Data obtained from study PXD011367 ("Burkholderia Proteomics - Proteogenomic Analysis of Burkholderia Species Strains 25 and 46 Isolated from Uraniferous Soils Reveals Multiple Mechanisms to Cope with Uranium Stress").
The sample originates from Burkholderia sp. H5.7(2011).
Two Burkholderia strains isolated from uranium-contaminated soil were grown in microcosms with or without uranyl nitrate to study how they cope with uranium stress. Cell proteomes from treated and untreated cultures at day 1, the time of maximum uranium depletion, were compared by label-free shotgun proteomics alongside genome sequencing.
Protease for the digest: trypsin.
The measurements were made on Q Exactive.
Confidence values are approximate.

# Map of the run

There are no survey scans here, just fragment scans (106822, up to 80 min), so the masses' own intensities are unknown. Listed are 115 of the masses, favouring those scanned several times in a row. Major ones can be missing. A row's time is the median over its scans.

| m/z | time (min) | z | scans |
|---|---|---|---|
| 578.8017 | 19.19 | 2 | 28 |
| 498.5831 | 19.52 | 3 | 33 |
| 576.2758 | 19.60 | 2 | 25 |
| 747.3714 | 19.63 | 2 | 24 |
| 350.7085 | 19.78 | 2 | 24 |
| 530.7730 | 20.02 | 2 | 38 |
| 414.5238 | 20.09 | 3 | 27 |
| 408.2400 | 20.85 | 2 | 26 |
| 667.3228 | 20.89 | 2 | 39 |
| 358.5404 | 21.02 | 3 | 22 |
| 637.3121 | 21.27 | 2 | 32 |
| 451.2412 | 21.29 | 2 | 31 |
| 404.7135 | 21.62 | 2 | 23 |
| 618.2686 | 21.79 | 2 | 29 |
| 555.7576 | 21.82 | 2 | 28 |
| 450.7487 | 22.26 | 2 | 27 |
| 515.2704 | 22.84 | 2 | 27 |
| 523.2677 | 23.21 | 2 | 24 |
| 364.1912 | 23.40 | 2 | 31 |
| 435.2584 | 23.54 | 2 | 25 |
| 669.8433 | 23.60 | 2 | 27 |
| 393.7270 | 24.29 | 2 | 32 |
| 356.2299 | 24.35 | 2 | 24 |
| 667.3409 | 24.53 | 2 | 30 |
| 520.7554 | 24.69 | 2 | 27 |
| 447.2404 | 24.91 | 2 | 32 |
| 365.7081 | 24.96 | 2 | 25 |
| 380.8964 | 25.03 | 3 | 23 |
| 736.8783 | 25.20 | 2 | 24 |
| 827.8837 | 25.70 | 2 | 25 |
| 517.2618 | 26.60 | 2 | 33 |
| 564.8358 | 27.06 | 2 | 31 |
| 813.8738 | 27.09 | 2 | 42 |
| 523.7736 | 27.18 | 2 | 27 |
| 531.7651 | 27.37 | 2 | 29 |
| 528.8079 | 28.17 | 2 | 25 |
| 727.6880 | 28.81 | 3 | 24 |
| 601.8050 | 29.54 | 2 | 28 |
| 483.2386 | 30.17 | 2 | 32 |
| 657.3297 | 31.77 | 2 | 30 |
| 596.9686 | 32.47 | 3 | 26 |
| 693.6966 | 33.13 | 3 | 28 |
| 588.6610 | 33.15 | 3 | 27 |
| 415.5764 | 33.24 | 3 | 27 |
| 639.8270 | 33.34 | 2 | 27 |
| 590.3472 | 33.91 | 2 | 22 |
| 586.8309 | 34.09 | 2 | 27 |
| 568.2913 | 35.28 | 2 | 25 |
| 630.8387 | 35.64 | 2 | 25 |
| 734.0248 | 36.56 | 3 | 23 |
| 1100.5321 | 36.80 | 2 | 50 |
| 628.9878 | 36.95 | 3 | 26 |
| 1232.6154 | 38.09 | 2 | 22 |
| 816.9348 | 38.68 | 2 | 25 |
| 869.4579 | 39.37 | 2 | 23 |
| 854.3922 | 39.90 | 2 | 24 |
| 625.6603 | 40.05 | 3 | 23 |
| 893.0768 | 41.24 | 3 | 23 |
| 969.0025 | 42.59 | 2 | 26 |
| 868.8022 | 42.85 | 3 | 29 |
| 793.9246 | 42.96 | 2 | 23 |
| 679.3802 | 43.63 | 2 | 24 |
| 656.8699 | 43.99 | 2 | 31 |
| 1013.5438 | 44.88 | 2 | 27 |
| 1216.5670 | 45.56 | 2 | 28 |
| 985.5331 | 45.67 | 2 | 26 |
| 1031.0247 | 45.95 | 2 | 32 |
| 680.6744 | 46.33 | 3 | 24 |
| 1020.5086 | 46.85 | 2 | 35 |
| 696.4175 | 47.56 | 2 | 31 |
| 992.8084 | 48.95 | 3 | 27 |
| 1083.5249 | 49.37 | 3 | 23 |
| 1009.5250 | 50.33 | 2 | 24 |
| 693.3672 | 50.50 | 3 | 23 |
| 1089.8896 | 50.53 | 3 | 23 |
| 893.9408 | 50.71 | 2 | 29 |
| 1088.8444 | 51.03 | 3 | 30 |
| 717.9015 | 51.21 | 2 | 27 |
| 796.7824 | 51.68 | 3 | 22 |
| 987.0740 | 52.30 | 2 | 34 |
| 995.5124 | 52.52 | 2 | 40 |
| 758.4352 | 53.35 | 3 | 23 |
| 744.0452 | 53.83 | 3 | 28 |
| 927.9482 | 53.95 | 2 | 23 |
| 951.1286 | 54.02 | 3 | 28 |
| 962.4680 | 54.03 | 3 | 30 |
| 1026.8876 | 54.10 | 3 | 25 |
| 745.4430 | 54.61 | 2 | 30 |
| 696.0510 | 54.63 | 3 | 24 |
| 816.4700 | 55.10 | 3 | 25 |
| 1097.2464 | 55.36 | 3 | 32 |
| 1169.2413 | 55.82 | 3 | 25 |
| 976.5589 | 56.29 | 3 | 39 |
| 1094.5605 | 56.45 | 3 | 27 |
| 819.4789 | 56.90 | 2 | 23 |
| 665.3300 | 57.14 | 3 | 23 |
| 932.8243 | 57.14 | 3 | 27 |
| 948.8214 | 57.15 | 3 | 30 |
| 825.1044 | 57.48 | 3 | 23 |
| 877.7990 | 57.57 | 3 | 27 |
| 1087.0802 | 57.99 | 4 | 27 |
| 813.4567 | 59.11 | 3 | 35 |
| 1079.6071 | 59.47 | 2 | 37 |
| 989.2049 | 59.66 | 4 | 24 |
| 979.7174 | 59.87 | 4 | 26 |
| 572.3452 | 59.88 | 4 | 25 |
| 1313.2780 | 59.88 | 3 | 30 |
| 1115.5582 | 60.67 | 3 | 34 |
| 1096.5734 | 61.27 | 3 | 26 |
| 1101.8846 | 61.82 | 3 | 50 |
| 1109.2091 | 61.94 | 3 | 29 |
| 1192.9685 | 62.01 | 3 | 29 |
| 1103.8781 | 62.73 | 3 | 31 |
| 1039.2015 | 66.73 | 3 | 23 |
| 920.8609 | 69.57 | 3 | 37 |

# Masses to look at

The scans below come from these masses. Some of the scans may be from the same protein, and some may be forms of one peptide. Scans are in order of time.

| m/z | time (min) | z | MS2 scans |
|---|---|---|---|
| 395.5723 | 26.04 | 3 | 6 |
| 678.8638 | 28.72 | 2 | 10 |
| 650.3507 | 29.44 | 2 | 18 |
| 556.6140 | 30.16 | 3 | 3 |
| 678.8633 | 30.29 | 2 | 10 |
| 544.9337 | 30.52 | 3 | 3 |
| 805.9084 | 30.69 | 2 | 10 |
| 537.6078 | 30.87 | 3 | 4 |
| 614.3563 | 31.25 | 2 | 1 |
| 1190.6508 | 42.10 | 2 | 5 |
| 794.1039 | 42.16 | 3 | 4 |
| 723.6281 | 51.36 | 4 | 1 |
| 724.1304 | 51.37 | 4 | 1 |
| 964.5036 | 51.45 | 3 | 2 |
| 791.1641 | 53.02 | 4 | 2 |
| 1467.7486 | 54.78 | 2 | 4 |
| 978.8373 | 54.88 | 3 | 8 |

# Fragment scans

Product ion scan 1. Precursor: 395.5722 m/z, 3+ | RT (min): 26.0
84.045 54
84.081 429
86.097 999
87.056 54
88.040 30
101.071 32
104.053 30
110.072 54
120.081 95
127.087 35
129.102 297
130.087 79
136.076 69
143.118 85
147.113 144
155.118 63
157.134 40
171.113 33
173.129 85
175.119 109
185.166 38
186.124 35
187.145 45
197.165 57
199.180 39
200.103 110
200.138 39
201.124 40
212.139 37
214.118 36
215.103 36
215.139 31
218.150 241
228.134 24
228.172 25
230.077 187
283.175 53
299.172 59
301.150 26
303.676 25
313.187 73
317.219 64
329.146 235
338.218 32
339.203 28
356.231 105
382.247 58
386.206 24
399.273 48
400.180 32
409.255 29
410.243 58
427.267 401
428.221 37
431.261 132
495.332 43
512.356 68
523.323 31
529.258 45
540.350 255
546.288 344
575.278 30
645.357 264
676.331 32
Likeliest peptide: KVQALVDNVAK (high, 99%)
Protein: Phasin (PHA-granule associated protein) (VL15_23155, A0A0J5WHF0, Burkholderia cepacia)
Matched peaks: y(1) 147.113, y(2) 218.150, y(3) 317.219, y(4) 431.261, y(5) 546.288, y(6) 645.357, b(2) 228.172, b(3) 356.231, b(4) 427.267, b(5) 540.350, y(1)-H2O 129.102, y(1)-NH3 130.087, y(2)-H2O 200.138, y(2)-NH3 201.124, y(5)-NH3 529.258, b(3)-H2O 338.218, b(3)-NH3 339.203, b(4)-H2O 409.255, b(4)-NH3 410.243, b(5)-NH3 523.323, a(4) 399.273, a(5) 512.356, int. VA-CO 143.118, int. VA 171.113, int. NV-CO 186.124, int. QA 200.103, int. NV 214.118, int. VD 215.103, int. VQ 228.134, int. DN 230.077, int. VQA 299.172, int. QAL 313.187, int. VDN 329.146, int. DNVA 400.180, imm. Q-NH3 84.045, imm. K-NH3 84.081, imm. L/I 86.097, imm. N 87.056, imm. D 88.040, imm. Q 101.071

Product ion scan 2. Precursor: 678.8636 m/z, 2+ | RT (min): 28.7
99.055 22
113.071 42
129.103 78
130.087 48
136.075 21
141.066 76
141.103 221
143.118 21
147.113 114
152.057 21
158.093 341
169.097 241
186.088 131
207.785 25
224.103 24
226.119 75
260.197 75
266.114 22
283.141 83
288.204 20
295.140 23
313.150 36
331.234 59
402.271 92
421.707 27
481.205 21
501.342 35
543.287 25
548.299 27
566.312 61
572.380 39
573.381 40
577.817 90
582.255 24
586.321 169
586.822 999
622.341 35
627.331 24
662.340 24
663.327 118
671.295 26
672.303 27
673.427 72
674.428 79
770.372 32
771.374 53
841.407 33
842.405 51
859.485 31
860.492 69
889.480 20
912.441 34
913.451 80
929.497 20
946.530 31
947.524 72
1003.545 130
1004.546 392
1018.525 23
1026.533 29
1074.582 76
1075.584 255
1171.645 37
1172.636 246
Likeliest peptide: NAPAGSE(+57.02)TAVAALK (fairly high, 90%)
Protein: Phasin (PHA-granule associated protein) (VL15_23155, A0A0J5WHF0, Burkholderia cepacia)
Matched peaks: y(1) 147.113, y(2) 260.197, y(3) 331.234, y(4) 402.271, y(5) 501.342, y(6) 572.380, y(7) 673.427, y(8) 859.485, y(9) 946.530, y(10) 1003.545, y(11) 1074.582, y(12) 1171.645, y(12)^2+ 586.321, b(2) 186.088, b(3) 283.141, y(1)-H2O 129.103, y(1)-NH3 130.087, y(9)-NH3 929.497, b(3)-NH3 266.114, b(6)-NH3 481.205, a(2) 158.093, int. PAG 226.119, int. PAGS 313.150

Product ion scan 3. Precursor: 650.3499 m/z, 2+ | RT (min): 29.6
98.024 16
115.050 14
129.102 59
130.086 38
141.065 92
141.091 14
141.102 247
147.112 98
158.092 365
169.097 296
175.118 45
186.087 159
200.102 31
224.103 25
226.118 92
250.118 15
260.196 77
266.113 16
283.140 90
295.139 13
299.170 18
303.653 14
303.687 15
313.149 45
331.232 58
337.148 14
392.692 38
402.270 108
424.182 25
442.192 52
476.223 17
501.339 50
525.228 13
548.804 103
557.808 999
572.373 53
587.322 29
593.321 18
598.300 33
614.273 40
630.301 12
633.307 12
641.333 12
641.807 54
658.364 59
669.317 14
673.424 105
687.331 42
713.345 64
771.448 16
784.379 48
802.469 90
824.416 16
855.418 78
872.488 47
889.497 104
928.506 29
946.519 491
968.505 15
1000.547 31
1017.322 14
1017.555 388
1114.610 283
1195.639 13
Compared with scan 2, this peptide measures about 57.03 Da lighter. Shared peaks include that scan's b(3), y(1), y(2), y(3), y(4), y(5), y(6) and y(7). Shifted by that mass: that scan's y(8) to 802.469, y(9) to 889.497, y(10) to 946.519, y(11) to 1017.555, y(12) to 1114.610.
Likeliest peptide: NAPAGSETAVAALK (high, 99%)
Protein: Phasin (PHA-granule associated protein) (VL15_23155, A0A0J5WHF0, Burkholderia cepacia)
Matched peaks: y(1) 147.112, y(2) 260.196, y(3) 331.232, y(4) 402.270, y(5) 501.339, y(6) 572.373, y(7) 673.424, y(8) 802.469, y(9) 889.497, y(10) 946.519, y(11) 1017.555, y(12) 1114.610, y(12)^2+ 557.808, y(13)^2+ 593.321, b(2) 186.087, b(3) 283.140, y(1)-H2O 129.102, y(1)-NH3 130.086, y(10)-H2O 928.506, y(12)-H2O^2+ 548.804, b(3)-NH3 266.113, b(4)-NH3 337.148, a(2) 158.092, int. AP-CO 141.102, int. AP 169.097, int. PAG 226.118, int. PAGS 313.149, int. PAGSE 442.192

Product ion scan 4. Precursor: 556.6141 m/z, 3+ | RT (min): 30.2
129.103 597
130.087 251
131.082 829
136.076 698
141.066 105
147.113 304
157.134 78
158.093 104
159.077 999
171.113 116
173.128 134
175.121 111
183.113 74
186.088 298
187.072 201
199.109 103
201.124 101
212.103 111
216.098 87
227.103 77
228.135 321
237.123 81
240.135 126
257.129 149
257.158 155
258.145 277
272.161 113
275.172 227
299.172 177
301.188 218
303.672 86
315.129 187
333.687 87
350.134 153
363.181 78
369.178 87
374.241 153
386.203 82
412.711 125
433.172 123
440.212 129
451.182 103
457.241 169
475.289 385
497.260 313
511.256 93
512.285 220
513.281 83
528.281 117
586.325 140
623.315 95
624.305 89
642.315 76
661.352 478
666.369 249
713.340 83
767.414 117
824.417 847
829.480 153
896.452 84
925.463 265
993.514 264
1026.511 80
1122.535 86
Likeliest peptide: SALNAANTTYE(+57.02)TVQK (fairly high, 90%)
Protein: Phasin (PHA-granule associated protein) (VL15_23155, A0A0J5WHF0, Burkholderia cepacia)
Matched peaks: y(1) 147.113, y(2) 275.172, y(3) 374.241, y(4) 475.289, y(5) 661.352, y(6) 824.417, y(6)^2+ 412.711, y(7) 925.463, y(8) 1026.511, b(2) 159.077, b(3) 272.161, b(4) 386.203, b(5) 457.241, b(6) 528.281, b(7) 642.315, y(1)-H2O 129.103, y(1)-NH3 130.087, y(2)-NH3 258.145, y(9)-H2O 1122.535, b(2)-H2O 141.066, b(4)-NH3 369.178, b(5)-NH3 440.212, b(6)-NH3 511.256, b(7)-H2O 624.305, a(2) 131.082, int. NA-CO 158.093, int. TV-CO 173.128, int. TV-H2O 183.113, int. NA 186.088, int. TV 201.124, int. NT 216.098, int. LN 228.135, int. ALN 299.172, int. YE(+57.02) 350.134, int. TYE(+57.02)-H2O 433.172, int. TYE(+57.02) 451.182, imm. Y 136.076

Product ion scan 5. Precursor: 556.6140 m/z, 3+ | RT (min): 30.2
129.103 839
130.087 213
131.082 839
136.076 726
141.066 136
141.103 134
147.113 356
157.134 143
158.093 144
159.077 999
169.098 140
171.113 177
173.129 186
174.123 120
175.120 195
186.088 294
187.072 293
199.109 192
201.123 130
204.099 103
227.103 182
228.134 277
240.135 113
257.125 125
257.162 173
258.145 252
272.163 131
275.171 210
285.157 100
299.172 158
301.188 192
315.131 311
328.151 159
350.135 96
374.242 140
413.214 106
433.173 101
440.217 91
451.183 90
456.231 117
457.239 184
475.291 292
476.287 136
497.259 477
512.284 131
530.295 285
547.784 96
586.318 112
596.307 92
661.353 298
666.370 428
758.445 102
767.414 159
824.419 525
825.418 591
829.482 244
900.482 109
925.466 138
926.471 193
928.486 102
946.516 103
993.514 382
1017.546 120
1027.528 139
Same precursor as scan 4 and at about the same time. Shared peaks include scan 4's b(5), y(1), y(2), y(3), y(4), y(5), y(6) and y(7).
Likeliest peptide: SALNAANTTYE(+57.02)TVQK (fairly high, 90%)
Protein: Phasin (PHA-granule associated protein) (VL15_23155, A0A0J5WHF0, Burkholderia cepacia)
Matched peaks: y(1) 147.113, y(2) 275.171, y(3) 374.242, y(4) 475.291, y(5) 661.353, y(6) 824.419, y(7) 925.466, b(2) 159.077, b(3) 272.163, b(5) 457.239, y(1)-H2O 129.103, y(1)-NH3 130.087, y(2)-H2O 257.162, y(2)-NH3 258.145, b(2)-H2O 141.066, b(5)-NH3 440.217, a(2) 131.082, int. NAA 257.125, int. ALN 299.172, int. TYE(+57.02)-H2O 433.173, int. TYE(+57.02) 451.183, imm. Y 136.076

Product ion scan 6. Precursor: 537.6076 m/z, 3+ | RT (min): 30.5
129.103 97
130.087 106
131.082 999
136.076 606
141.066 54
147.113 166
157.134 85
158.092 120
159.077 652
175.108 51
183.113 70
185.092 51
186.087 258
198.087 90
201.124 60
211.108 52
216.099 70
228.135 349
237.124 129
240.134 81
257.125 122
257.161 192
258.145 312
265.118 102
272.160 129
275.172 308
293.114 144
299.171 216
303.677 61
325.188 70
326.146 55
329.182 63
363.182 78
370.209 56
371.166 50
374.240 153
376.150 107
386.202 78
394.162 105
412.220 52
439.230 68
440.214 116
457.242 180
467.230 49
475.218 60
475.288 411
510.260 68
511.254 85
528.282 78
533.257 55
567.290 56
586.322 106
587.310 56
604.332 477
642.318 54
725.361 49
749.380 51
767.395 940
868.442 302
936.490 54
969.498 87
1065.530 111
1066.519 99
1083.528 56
Against scan 5, this peptide measures about 57.02 Da lighter. Shared peaks include that scan's b(2), b(3), b(5), y(1), y(2), y(3) and y(4). Moved by the same mass: that scan's y(5) to 604.332, y(6) to 767.395, y(7) to 868.442.
Likeliest peptide: SALNAANTTYETVQK (high, 99%)
Protein: Phasin (PHA-granule associated protein) (VL15_23155, A0A0J5WHF0, Burkholderia cepacia)
Matched peaks: y(1) 147.113, y(2) 275.172, y(3) 374.240, y(4) 475.288, y(5) 604.332, y(6) 767.395, y(7) 868.442, y(8) 969.498, y(9) 1083.528, b(2) 159.077, b(3) 272.160, b(4) 386.202, b(5) 457.242, b(6) 528.282, b(7) 642.318, y(1)-H2O 129.103, y(1)-NH3 130.087, y(2)-H2O 257.161, y(2)-NH3 258.145, y(5)-H2O 586.322, y(5)-NH3 587.310, y(6)-H2O 749.380, y(9)-H2O 1065.530, b(2)-H2O 141.066, b(5)-H2O 439.230, b(5)-NH3 440.214, b(6)-NH3 511.254, b(8)-H2O 725.361, a(2) 131.082, int. NA-CO 158.092, int. TV-H2O 183.113, int. NA 186.087, int. NT-H2O 198.087, int. TV 201.124, int. NT 216.099, int. LN 228.135, int. TY-CO 237.124, int. NAA 257.125, int. TY 265.118, int. YE 293.114, int. ALN 299.171, int. TVQ 329.182, int. ALNA 370.209, int. NAAN 371.166, int. TYE-H2O 376.150, int. TYE 394.162, imm. Y 136.076

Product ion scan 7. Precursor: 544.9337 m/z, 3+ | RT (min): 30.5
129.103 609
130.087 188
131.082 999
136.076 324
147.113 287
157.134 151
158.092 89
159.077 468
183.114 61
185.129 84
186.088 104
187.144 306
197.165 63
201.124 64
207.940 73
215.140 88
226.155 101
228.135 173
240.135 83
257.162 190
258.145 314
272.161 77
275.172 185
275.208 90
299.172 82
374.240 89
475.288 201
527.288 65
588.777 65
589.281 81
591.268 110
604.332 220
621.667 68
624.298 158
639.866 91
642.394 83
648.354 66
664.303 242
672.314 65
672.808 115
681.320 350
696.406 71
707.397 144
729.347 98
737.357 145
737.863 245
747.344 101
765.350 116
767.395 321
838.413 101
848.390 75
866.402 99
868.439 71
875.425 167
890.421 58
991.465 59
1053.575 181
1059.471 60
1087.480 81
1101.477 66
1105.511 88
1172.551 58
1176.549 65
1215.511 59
Likeliest peptide: unidentified

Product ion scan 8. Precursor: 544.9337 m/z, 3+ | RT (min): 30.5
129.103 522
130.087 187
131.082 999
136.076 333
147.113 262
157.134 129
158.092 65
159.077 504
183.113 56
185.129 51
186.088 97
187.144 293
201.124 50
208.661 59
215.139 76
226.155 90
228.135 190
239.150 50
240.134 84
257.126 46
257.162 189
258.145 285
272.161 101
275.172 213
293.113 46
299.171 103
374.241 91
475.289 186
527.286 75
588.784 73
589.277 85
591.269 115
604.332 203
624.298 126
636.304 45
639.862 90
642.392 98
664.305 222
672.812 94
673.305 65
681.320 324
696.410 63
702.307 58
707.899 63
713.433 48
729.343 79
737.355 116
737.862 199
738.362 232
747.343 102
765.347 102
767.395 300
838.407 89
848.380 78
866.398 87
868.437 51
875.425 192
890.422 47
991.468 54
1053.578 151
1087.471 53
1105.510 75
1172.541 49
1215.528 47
Likeliest peptide: unassigned

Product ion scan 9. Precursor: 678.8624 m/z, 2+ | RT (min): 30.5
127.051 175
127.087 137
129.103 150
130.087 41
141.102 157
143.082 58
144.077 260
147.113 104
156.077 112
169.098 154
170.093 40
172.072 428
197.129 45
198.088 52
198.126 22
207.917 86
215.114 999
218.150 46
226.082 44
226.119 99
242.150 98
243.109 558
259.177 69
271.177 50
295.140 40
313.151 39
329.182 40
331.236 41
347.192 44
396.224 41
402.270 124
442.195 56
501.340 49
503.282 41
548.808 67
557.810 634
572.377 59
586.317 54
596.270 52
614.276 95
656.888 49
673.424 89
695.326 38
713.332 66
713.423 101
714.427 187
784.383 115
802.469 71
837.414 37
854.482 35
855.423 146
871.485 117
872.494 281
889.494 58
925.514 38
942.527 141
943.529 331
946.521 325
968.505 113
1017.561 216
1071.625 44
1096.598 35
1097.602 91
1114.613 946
Likeliest peptide: unassigned

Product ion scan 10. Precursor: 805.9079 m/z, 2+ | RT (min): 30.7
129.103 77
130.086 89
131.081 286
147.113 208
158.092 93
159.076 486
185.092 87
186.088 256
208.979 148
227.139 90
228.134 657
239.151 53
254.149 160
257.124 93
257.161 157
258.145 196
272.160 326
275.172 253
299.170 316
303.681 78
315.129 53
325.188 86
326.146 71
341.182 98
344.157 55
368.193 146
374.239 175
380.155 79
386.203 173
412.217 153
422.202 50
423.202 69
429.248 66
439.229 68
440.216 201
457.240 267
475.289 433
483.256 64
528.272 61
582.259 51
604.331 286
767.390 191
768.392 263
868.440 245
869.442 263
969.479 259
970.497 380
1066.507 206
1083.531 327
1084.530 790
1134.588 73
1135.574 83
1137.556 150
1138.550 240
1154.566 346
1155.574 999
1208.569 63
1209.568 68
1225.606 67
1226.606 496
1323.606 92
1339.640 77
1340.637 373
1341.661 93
Same neutral mass as scan 6, in a different charge state and at about the same time. The peaks in common include that scan's y(2), y(3), y(4), y(5), y(6), y(7), y(8) and y(9).
Likeliest peptide: SALNAANTTYETVQK (high, 99%)
Protein: Phasin (PHA-granule associated protein) (VL15_23155, A0A0J5WHF0, Burkholderia cepacia)
Matched peaks: y(1) 147.113, y(2) 275.172, y(3) 374.239, y(4) 475.289, y(5) 604.331, y(6) 767.390, y(7) 868.440, y(8) 969.479, y(9) 1083.531, y(10) 1154.566, y(11) 1225.606, y(12) 1339.640, b(2) 159.076, b(3) 272.160, b(4) 386.203, b(5) 457.240, b(6) 528.272, y(1)-H2O 129.103, y(1)-NH3 130.086, y(2)-H2O 257.161, y(2)-NH3 258.145, y(9)-NH3 1066.507, y(11)-NH3 1208.569, b(3)-H2O 254.149, b(4)-H2O 368.193, b(5)-H2O 439.229, b(5)-NH3 440.216, a(2) 131.081, a(5) 429.248, int. NA-CO 158.092, int. NA 186.088, int. LN 228.134, int. NAA 257.124, int. ALN 299.170, y(7) isotope 869.442, y(11)-NH3 isotope 1209.568

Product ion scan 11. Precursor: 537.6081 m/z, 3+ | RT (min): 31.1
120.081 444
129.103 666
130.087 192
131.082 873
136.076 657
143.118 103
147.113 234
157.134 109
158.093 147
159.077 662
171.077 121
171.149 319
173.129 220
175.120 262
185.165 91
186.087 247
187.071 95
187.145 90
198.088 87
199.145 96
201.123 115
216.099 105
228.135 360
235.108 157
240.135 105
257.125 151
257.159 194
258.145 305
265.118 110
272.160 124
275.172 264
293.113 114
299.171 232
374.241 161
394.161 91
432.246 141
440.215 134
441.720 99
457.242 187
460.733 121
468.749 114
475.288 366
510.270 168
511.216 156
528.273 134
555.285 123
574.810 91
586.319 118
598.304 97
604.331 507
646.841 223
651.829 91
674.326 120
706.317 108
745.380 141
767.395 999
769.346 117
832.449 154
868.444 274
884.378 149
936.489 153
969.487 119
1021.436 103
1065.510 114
The same neutral mass as scan 10, in a different charge state and at about the same time. Shared peaks include scan 10's y(1), y(2), y(3), y(4), y(5), y(6), y(7) and y(8).
Likeliest peptide: SALNAANTTYETVQK (high, 99%)
Protein: Phasin (PHA-granule associated protein) (VL15_23155, A0A0J5WHF0, Burkholderia cepacia)
Matched peaks: y(1) 147.113, y(2) 275.172, y(3) 374.241, y(4) 475.288, y(5) 604.331, y(6) 767.395, y(7) 868.444, y(8) 969.487, b(2) 159.077, b(3) 272.160, b(5) 457.242, b(6) 528.273, y(1)-H2O 129.103, y(1)-NH3 130.087, y(2)-H2O 257.159, y(2)-NH3 258.145, y(5)-H2O 586.319, b(5)-NH3 440.215, b(6)-H2O 510.270, a(2) 131.082, int. NA-CO 158.093, int. TV-CO 173.129, int. NA 186.087, int. NT-H2O 198.088, int. TV 201.123, int. NT 216.099, int. LN 228.135, int. NAA 257.125, int. TY 265.118, int. YE 293.113, int. ALN 299.171, int. TYE 394.161, imm. Y 136.076

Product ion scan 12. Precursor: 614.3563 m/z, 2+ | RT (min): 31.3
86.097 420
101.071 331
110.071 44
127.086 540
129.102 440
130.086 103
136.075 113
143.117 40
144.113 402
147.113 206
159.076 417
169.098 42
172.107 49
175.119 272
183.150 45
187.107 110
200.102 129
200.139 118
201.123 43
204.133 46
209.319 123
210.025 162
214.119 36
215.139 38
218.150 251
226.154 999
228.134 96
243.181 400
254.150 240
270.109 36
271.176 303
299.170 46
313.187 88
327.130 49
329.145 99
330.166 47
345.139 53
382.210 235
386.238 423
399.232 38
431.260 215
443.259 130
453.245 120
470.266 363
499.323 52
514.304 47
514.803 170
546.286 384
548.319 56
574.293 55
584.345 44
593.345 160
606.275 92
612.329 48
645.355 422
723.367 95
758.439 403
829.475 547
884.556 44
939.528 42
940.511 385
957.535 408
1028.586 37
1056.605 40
Against scan 1, this peptide measures about 43.00 Da heavier. Recurring here: scan 1's y(1), y(2), y(4), y(5) and y(6). Moved by the same mass: that scan's b(2) to 271.176, b(3) to 399.232, b(4) to 470.266.
Likeliest peptide: K(+43.01)VQALVDNVAK (fairly high, 90%)
Protein: Phasin (PHA-granule associated protein) (VL15_23155, A0A0J5WHF0, Burkholderia cepacia)
Matched peaks: y(1) 147.113, y(2) 218.150, y(4) 431.260, y(5) 546.286, y(6) 645.355, y(7) 758.439, y(8) 829.475, y(9) 957.535, y(10) 1056.605, b(2) 271.176, b(3) 399.232, b(4) 470.266, y(1)-H2O 129.102, y(1)-NH3 130.086, y(2)-H2O 200.139, y(2)-NH3 201.123, y(9)-H2O 939.528, y(9)-NH3 940.511, b(2)-NH3 254.150, b(3)-NH3 382.210, b(4)-NH3 453.245, a(1) 144.113, a(2) 243.181, int. QA-CO 172.107, int. QA 200.102, int. NV 214.119, int. VQ 228.134, int. VQA 299.170, int. QAL 313.187, int. VDN 329.145, imm. L/I 86.097, imm. Q 101.071

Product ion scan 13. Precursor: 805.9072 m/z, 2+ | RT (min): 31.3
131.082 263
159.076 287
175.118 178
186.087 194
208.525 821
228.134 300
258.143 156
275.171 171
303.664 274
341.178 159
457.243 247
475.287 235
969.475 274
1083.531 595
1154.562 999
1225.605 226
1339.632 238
Same neutral mass as scan 6, in a different charge state. Shared peaks include that scan's b(2), b(5), y(2), y(4) and y(9).
Likeliest peptide: SALNAANTTYETVQK (high, 99%)
Protein: Phasin (PHA-granule associated protein) (VL15_23155, A0A0J5WHF0, Burkholderia cepacia)
Matched peaks: y(2) 275.171, y(4) 475.287, y(9) 1083.531, y(10) 1154.562, y(11) 1225.605, b(2) 159.076, b(5) 457.243, y(2)-NH3 258.143, a(2) 131.082, int. NA 186.087, int. LN 228.134

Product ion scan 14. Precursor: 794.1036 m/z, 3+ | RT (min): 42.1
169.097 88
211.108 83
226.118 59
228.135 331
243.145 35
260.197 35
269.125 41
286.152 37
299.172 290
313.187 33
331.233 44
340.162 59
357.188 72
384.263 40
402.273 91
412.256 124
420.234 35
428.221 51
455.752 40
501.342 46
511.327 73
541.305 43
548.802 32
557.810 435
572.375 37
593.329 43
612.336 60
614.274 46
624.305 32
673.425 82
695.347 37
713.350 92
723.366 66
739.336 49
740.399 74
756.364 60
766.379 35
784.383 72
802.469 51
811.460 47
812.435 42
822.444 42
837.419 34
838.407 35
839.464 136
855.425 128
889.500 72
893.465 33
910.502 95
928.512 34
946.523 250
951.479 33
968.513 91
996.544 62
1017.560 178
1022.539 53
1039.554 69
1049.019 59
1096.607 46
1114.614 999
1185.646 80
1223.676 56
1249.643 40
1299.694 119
Relative to scan 2, this peptide measures about 1023.58 Da heavier. Shared peaks include that scan's y(2), y(3), y(4), y(5), y(6) and y(7).
Likeliest peptide: VQALVDNVAK(+43.01)NAPAGSETAVAALK (fairly high, 90%)
Protein: Phasin (PHA-granule associated protein) (VL15_23155, A0A0J5WHF0, Burkholderia cepacia)
Matched peaks: y(2) 260.197, y(3) 331.233, y(4) 402.273, y(5) 501.342, y(6) 572.375, y(7) 673.425, y(8) 802.469, y(9) 889.500, y(10) 946.523, y(11) 1017.560, y(12) 1114.614, y(12)^2+ 557.810, y(13) 1185.646, y(13)^2+ 593.329, y(14) 1299.694, b(2) 228.135, b(3) 299.172, b(4) 412.256, b(5) 511.327, b(7) 740.399, b(8) 839.464, b(9) 910.502, b(10)^2+ 541.305, y(4)-H2O 384.263, y(10)-H2O 928.512, y(12)-H2O 1096.607, y(12)-H2O^2+ 548.802, y(17)-NH3^2+ 812.435, b(2)-NH3 211.108, b(7)-NH3 723.366, b(8)-NH3 822.444, int. AP 169.097, int. PAG 226.118, int. AK(+43.01) 243.145, int. K(+43.01)N 286.152, int. QAL 313.187, int. AK(+43.01)N 357.188

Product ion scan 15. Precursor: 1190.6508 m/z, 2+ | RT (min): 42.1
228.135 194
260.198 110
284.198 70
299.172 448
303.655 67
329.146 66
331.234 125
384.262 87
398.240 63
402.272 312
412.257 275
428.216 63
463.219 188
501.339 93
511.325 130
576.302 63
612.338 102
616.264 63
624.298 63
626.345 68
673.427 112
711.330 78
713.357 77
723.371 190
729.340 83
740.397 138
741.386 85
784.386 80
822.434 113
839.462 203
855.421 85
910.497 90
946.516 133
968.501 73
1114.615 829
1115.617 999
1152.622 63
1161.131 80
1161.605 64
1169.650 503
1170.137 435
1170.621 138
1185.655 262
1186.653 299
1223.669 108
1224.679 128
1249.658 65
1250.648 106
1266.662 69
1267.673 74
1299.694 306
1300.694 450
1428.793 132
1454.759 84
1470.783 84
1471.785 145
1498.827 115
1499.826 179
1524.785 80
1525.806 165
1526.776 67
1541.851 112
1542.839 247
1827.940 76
The same neutral mass as scan 14, in a different charge state and at about the same time. Shared peaks include that scan's y(3), y(4), y(5), y(7), y(10), y(12), y(13) and y(14).
Likeliest peptide: VQALVDNVAK(+43.01)NAPAGSETAVAALK (fairly high, 90%)
Protein: Phasin (PHA-granule associated protein) (VL15_23155, A0A0J5WHF0, Burkholderia cepacia)
Matched peaks: y(2) 260.198, y(3) 331.234, y(4) 402.272, y(5) 501.339, y(7) 673.427, y(10) 946.516, y(12) 1114.615, y(13) 1185.655, y(14) 1299.694, y(15) 1470.783, y(16) 1541.851, b(2) 228.135, b(3) 299.172, b(4) 412.257, b(5) 511.325, b(6) 626.345, b(7) 740.397, b(8) 839.462, b(9) 910.497, y(4)-H2O 384.262, y(16)-NH3 1524.785, b(7)-NH3 723.371, b(8)-NH3 822.434, b(12)-NH3 1249.658, int. ALV 284.198, int. VDN 329.146, int. VDNV 428.216, y(12) isotope 1115.617, y(13) isotope 1186.653, y(14) isotope 1300.694, y(15) isotope 1471.785

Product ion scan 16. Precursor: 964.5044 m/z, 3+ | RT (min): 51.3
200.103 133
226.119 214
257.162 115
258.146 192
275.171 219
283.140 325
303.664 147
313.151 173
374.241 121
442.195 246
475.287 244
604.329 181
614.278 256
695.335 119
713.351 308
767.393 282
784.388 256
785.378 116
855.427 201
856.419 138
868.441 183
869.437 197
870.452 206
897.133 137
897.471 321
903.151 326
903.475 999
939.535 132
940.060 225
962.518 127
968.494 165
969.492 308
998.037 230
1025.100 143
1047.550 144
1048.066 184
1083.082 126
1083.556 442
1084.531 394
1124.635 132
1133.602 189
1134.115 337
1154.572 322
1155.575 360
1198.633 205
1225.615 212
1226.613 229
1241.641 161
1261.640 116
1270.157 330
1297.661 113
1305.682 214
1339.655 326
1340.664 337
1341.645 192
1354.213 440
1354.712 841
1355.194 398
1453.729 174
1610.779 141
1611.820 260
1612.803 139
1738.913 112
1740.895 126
Compared with scan 4, the neutral mass is about 1223.67 Da heavier. Shared peaks include that scan's y(2), y(3) and y(4).
Likeliest peptide: NAPAGSETAVAALKSALNAANTTYETVQK (fairly high, 90%)
Protein: Phasin (PHA-granule associated protein) (VL15_23155, A0A0J5WHF0, Burkholderia cepacia)
Matched peaks: y(2) 275.171, y(3) 374.241, y(4) 475.287, y(5) 604.329, y(6) 767.393, y(7) 868.441, y(8) 969.492, y(10) 1154.572, y(11) 1225.615, y(12) 1339.655, y(16) 1738.913, y(26)^3+ 870.452, b(3) 283.140, y(2)-H2O 257.162, y(2)-NH3 258.146, int. PAG 226.119, int. PAGS 313.151, int. PAGSE 442.195, y(7) isotope 869.437, y(10) isotope 1155.575, y(11) isotope 1226.613, y(12) isotope 1340.664

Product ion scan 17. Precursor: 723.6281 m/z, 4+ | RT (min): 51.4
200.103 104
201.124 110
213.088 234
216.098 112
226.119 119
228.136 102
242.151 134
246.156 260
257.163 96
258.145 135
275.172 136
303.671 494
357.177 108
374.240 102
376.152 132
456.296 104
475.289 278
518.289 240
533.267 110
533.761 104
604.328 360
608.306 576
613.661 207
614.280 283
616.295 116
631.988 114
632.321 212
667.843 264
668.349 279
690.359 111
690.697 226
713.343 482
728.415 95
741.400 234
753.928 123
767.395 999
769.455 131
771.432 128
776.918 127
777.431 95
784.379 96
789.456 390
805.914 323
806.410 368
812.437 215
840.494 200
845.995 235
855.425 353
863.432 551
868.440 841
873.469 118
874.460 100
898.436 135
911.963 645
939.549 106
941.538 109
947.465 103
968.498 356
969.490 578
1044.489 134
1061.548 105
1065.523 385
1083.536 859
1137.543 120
Same neutral mass as scan 16, in a different charge state and at about the same time. The peaks in common include that scan's y(2), y(3), y(4), y(5), y(6), y(7) and y(8).
Likeliest peptide: NAPAGSETAVAALKSALNAANTTYETVQK (fairly high, 90%)
Protein: Phasin (PHA-granule associated protein) (VL15_23155, A0A0J5WHF0, Burkholderia cepacia)
Matched peaks: y(2) 275.172, y(3) 374.240, y(4) 475.289, y(5) 604.328, y(6) 767.395, y(7) 868.440, y(8) 969.490, y(9) 1083.536, y(15)^2+ 805.914, b(10) 898.436, b(17)^2+ 776.918, y(2)-H2O 257.163, y(2)-NH3 258.145, y(9)-H2O 1065.523, y(9)-H2O^2+ 533.267, y(9)-NH3^2+ 533.761, y(10)-NH3 1137.543, int. AGS 216.098, int. PAG 226.119, int. AVA 242.151, y(15)^2+ isotope 806.410

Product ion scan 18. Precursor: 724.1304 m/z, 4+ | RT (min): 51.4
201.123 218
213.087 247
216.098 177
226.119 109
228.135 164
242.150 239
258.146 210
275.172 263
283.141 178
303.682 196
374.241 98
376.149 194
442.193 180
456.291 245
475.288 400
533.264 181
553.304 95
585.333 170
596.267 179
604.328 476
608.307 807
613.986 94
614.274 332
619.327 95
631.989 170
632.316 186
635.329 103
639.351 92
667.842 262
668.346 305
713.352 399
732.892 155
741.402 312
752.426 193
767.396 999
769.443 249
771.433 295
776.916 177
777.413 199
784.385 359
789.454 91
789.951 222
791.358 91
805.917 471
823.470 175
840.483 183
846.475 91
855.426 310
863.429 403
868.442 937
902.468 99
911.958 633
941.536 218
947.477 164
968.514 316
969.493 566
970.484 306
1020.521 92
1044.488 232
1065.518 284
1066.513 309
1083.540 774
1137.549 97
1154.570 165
Likeliest peptide: NAPAGSETAVAALKSALNAANTTYETVQK with an M+2 precursor (fairly high, 85%) / anything else (very low, 15%)
Protein: Phasin (PHA-granule associated protein) (VL15_23155, A0A0J5WHF0, Burkholderia cepacia)
Matched peaks: y(2) 275.172, y(3) 374.241, y(4) 475.288, y(5) 604.328, y(6) 767.396, y(7) 868.442, y(8) 969.493, y(9) 1083.540, y(10) 1154.570, b(3) 283.141, b(17)^2+ 776.916, y(2)-NH3 258.146, y(9)-H2O 1065.518, y(9)-NH3 1066.513, y(9)-H2O^2+ 533.264, y(10)-NH3 1137.549, int. AGS 216.098, int. PAG 226.119, int. AVA 242.150, int. PAGSE 442.193, b(17)^2+ isotope 777.413

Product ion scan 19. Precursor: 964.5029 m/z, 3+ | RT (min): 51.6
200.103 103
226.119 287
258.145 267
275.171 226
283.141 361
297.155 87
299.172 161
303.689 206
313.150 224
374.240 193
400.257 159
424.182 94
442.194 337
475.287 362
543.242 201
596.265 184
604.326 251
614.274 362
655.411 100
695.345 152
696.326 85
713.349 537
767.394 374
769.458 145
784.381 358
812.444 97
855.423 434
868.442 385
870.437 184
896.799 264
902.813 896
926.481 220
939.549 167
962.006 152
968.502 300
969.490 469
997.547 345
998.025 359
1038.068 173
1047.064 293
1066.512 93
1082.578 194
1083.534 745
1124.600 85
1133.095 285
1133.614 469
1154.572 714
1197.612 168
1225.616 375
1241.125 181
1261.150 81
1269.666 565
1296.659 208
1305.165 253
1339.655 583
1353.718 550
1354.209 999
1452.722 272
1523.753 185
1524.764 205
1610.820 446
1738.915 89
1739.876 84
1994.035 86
Same neutral mass as scan 17, in a different charge state and at about the same time. The peaks in common include that scan's y(2), y(3), y(4), y(5), y(6), y(7), y(8) and y(9).
Likeliest peptide: NAPAGSETAVAALKSALNAANTTYETVQK (high, 99%)
Protein: Phasin (PHA-granule associated protein) (VL15_23155, A0A0J5WHF0, Burkholderia cepacia)
Matched peaks: y(2) 275.171, y(3) 374.240, y(4) 475.287, y(5) 604.326, y(6) 767.394, y(7) 868.442, y(8) 969.490, y(9) 1083.534, y(10) 1154.572, y(11) 1225.616, y(12) 1339.655, y(13) 1452.722, y(14) 1523.753, y(15) 1610.820, y(16) 1738.915, y(17)^2+ 926.481, y(19) 1994.035, y(19)^2+ 997.547, y(20)^2+ 1047.064, y(21)^2+ 1082.578, y(22)^2+ 1133.095, y(23)^2+ 1197.612, y(24)^2+ 1241.125, y(25)^2+ 1269.666, y(26)^2+ 1305.165, y(27)^2+ 1353.718, b(3) 283.141, b(21)^2+ 962.006, y(2)-NH3 258.145, y(9)-NH3 1066.512, y(20)-H2O^2+ 1038.068, y(22)-NH3^2+ 1124.600, y(25)-NH3^2+ 1261.150, y(26)-NH3^2+ 1296.659, int. PAG 226.119, int. APAG 297.155, int. ALN 299.172, int. PAGS 313.150, int. ALKS 400.257, int. PAGSE 442.194, int. PAGSET 543.242, y(27)^2+ isotope 1354.209, y(14) isotope 1524.764

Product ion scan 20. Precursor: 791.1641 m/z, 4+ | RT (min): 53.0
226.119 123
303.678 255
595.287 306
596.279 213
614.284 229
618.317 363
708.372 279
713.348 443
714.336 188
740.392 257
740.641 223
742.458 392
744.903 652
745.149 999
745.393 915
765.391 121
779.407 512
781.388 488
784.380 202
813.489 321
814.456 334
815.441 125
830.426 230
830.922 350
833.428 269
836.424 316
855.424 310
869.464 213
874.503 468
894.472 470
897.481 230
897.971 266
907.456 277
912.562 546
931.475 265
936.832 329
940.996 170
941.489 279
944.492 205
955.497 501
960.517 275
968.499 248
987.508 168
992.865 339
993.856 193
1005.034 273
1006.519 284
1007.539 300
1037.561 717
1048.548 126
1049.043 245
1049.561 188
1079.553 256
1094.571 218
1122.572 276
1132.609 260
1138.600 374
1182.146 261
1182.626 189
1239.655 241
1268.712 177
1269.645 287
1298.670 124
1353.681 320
Against scan 19, the neutral mass is about 270.14 Da heavier. Shifted by that mass, divided by the ion's charge: that scan's y(7) to 1138.600 (y(10) here), y(8) to 1239.655 (y(11) here), y(9) to 1353.681 (y(12) here), y(19)^2+ to 1132.609 (y(22)^2+ here), y(20)^2+ to 1182.146 (y(23)^2+ here).
Likeliest peptide: NAPAGSETAVAALKSALNAANTTYETVQKAAK (fairly high, 90%)
Protein: Phasin (PHA-granule associated protein) (VL15_23155, A0A0J5WHF0, Burkholderia cepacia)
Matched peaks: y(8) 874.503, y(9) 1037.561, y(10) 1138.600, y(11) 1239.655, y(12) 1353.681, y(17)^2+ 897.481, y(18)^2+ 940.996, y(19)^2+ 1005.034, y(22)^2+ 1132.609, y(23)^2+ 1182.146, y(28)^3+ 936.832, y(29)^3+ 960.517, y(30)^3+ 992.865, b(19)^2+ 869.464, int. PAG 226.119, y(18)^2+ isotope 941.489
Further peaks fit a co-eluting peptide: EAIFDILYGEGISR, charge 2, m/z 791.91; its peaks: y(6) 618.317, y(7) 781.388, y(8) 894.472, y(10) 1122.572, y(11) 1269.645

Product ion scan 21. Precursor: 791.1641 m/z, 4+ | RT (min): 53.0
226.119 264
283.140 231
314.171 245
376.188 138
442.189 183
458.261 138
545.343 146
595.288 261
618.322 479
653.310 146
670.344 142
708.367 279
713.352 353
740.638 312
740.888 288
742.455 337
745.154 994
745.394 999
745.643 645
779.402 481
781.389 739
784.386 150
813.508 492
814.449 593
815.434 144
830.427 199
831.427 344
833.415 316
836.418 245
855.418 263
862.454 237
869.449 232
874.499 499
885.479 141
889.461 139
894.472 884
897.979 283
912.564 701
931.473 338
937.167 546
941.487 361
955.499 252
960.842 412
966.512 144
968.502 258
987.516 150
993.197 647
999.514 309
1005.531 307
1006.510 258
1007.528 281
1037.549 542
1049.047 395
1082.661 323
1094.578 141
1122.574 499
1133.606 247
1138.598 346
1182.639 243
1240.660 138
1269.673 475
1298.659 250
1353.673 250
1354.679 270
The same precursor as scan 20 and at about the same time. The peaks in common include that scan's b(19)^2+, y(8), y(9), y(10) and y(12).
Likeliest peptide: NAPAGSETAVAALKSALNAANTTYETVQKAAK (low, 60%) / anything else (low, 40%)
Protein: Phasin (PHA-granule associated protein) (VL15_23155, A0A0J5WHF0, Burkholderia cepacia), if the peptide is right
Matched peaks: y(5) 545.343, y(8) 874.499, y(9) 1037.549, y(10) 1138.598, y(12) 1353.673, y(19)^3+ 670.344, b(3) 283.140, b(19)^2+ 869.449, y(12) isotope 1354.679

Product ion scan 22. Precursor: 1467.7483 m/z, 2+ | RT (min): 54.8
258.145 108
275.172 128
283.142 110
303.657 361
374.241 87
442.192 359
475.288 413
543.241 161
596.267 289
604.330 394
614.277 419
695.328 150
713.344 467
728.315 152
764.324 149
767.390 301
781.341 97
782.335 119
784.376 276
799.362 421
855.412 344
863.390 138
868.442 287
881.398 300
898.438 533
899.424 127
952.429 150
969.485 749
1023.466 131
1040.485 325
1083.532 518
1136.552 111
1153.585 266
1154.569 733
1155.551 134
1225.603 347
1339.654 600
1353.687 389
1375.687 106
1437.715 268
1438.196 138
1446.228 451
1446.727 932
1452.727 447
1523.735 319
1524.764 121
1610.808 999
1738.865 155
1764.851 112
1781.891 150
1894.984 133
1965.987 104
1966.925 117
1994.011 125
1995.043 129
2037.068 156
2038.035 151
Relative to scan 16, the neutral mass is about 42.99 Da heavier. The peaks in common include scan 16's y(4), y(5), y(6), y(7), y(8), y(10), y(11) and y(12). Shifted by that mass: that scan's y(16) to 1781.891.
Likeliest peptide: NAPAGSETAVAALK(+43.01)SALNAANTTYETVQK (fairly high, 90%)
Protein: Phasin (PHA-granule associated protein) (VL15_23155, A0A0J5WHF0, Burkholderia cepacia)
Matched peaks: y(2) 275.172, y(3) 374.241, y(4) 475.288, y(5) 604.330, y(6) 767.390, y(7) 868.442, y(8) 969.485, y(9) 1083.532, y(10) 1154.569, y(11) 1225.603, y(12) 1339.654, y(13) 1452.727, y(15) 1610.808, y(16) 1781.891, y(17) 1894.984, y(19) 2037.068, b(3) 283.142, b(8) 728.315, b(9) 799.362, b(10) 898.438, b(12) 1040.485, b(13) 1153.585, b(21) 1965.987, y(2)-NH3 258.145, y(16)-NH3 1764.851, b(9)-H2O 781.341, b(9)-NH3 782.335, b(10)-NH3 881.398, b(11)-NH3 952.429, b(12)-NH3 1023.466, b(13)-NH3 1136.552, int. PAGSE 442.192, int. PAGSET 543.241

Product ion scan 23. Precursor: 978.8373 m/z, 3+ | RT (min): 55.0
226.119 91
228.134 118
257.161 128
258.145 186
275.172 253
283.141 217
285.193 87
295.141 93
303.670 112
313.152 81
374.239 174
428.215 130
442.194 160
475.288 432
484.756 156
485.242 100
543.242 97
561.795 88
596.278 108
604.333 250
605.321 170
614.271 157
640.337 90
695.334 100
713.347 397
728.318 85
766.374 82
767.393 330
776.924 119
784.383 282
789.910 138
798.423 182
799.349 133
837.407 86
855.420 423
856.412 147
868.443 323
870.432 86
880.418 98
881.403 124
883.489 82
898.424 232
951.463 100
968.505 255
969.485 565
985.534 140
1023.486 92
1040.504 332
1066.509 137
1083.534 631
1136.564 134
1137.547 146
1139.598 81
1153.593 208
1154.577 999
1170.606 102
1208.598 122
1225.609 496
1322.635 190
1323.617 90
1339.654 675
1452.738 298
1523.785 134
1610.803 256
The same neutral mass as scan 22, at another charge and at about the same time. The peaks in common include scan 22's y(7), y(8), y(9), y(10), y(11), y(12), y(13) and y(15).
Likeliest peptide: NAPAGSETAVAALK(+43.01)SALNAANTTYETVQK (fairly high, 90%)
Protein: Phasin (PHA-granule associated protein) (VL15_23155, A0A0J5WHF0, Burkholderia cepacia)
Matched peaks: y(2) 275.172, y(3) 374.239, y(4) 475.288, y(5) 604.333, y(6) 767.393, y(7) 868.443, y(8) 969.485, y(8)^2+ 485.242, y(9) 1083.534, y(10) 1154.577, y(11) 1225.609, y(12) 1339.654, y(13) 1452.738, y(14) 1523.785, y(15) 1610.803, b(3) 283.141, b(8) 728.318, b(9) 799.349, b(10) 898.424, b(12) 1040.504, b(13) 1153.593, b(17)^2+ 798.423, y(2)-H2O 257.161, y(2)-NH3 258.145, y(9)-NH3 1066.509, y(10)-NH3 1137.547, y(12)-NH3 1322.635, b(10)-H2O 880.418, b(10)-NH3 881.403, b(11)-H2O 951.463, b(12)-NH3 1023.486, b(13)-NH3 1136.564, b(17)-NH3^2+ 789.910, a(10) 870.432, int. PAG 226.119, int. LN 228.134, int. LK(+43.01) 285.193, int. PAGS 313.152, int. PAGSE 442.194, int. PAGSET 543.242

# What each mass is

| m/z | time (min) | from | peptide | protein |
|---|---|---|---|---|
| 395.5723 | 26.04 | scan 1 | KVQALVDNVAK | Phasin (PHA-granule associated protein) (A0A0J5WHF0) |
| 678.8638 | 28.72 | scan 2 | NAPAGSE(+57.02)TAVAALK | Phasin (PHA-granule associated protein) (A0A0J5WHF0) |
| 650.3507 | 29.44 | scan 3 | NAPAGSETAVAALK | Phasin (PHA-granule associated protein) (A0A0J5WHF0) |
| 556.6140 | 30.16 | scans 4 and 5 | SALNAANTTYE(+57.02)TVQK | Phasin (PHA-granule associated protein) (A0A0J5WHF0) |
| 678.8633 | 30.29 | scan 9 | unknown | - |
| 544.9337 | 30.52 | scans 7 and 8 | unknown | - |
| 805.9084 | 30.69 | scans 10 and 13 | SALNAANTTYETVQK | Phasin (PHA-granule associated protein) (A0A0J5WHF0) |
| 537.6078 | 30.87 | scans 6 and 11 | SALNAANTTYETVQK | Phasin (PHA-granule associated protein) (A0A0J5WHF0) |
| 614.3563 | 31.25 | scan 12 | K(+43.01)VQALVDNVAK | Phasin (PHA-granule associated protein) (A0A0J5WHF0) |
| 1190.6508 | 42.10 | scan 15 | VQALVDNVAK(+43.01)NAPAGSETAVAALK | Phasin (PHA-granule associated protein) (A0A0J5WHF0) |
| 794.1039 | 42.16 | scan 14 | VQALVDNVAK(+43.01)NAPAGSETAVAALK | Phasin (PHA-granule associated protein) (A0A0J5WHF0) |
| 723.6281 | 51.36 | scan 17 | NAPAGSETAVAALKSALNAANTTYETVQK | Phasin (PHA-granule associated protein) (A0A0J5WHF0) |
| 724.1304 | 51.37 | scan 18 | NAPAGSETAVAALKSALNAANTTYETVQK with an M+2 precursor | Phasin (PHA-granule associated protein) (A0A0J5WHF0) |
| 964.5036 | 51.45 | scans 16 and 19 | NAPAGSETAVAALKSALNAANTTYETVQK | Phasin (PHA-granule associated protein) (A0A0J5WHF0) |
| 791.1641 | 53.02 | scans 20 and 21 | NAPAGSETAVAALKSALNAANTTYETVQKAAK | Phasin (PHA-granule associated protein) (A0A0J5WHF0) |
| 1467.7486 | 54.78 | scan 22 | NAPAGSETAVAALK(+43.01)SALNAANTTYETVQK | Phasin (PHA-granule associated protein) (A0A0J5WHF0) |
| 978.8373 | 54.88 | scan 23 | NAPAGSETAVAALK(+43.01)SALNAANTTYETVQK | Phasin (PHA-granule associated protein) (A0A0J5WHF0) |

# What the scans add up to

- Scans 1, 2, 3, 4, 5, 6, 10, 11, 12, 13, 14, 15, 16, 17, 18, 19, 20, 22 and 23: 6 peptides of Phasin (PHA-granule associated protein) (VL15_23155, A0A0J5WHF0, Burkholderia cepacia). These scans cover residues 112-154 of its 188 residues. Scan 21 may belong here too.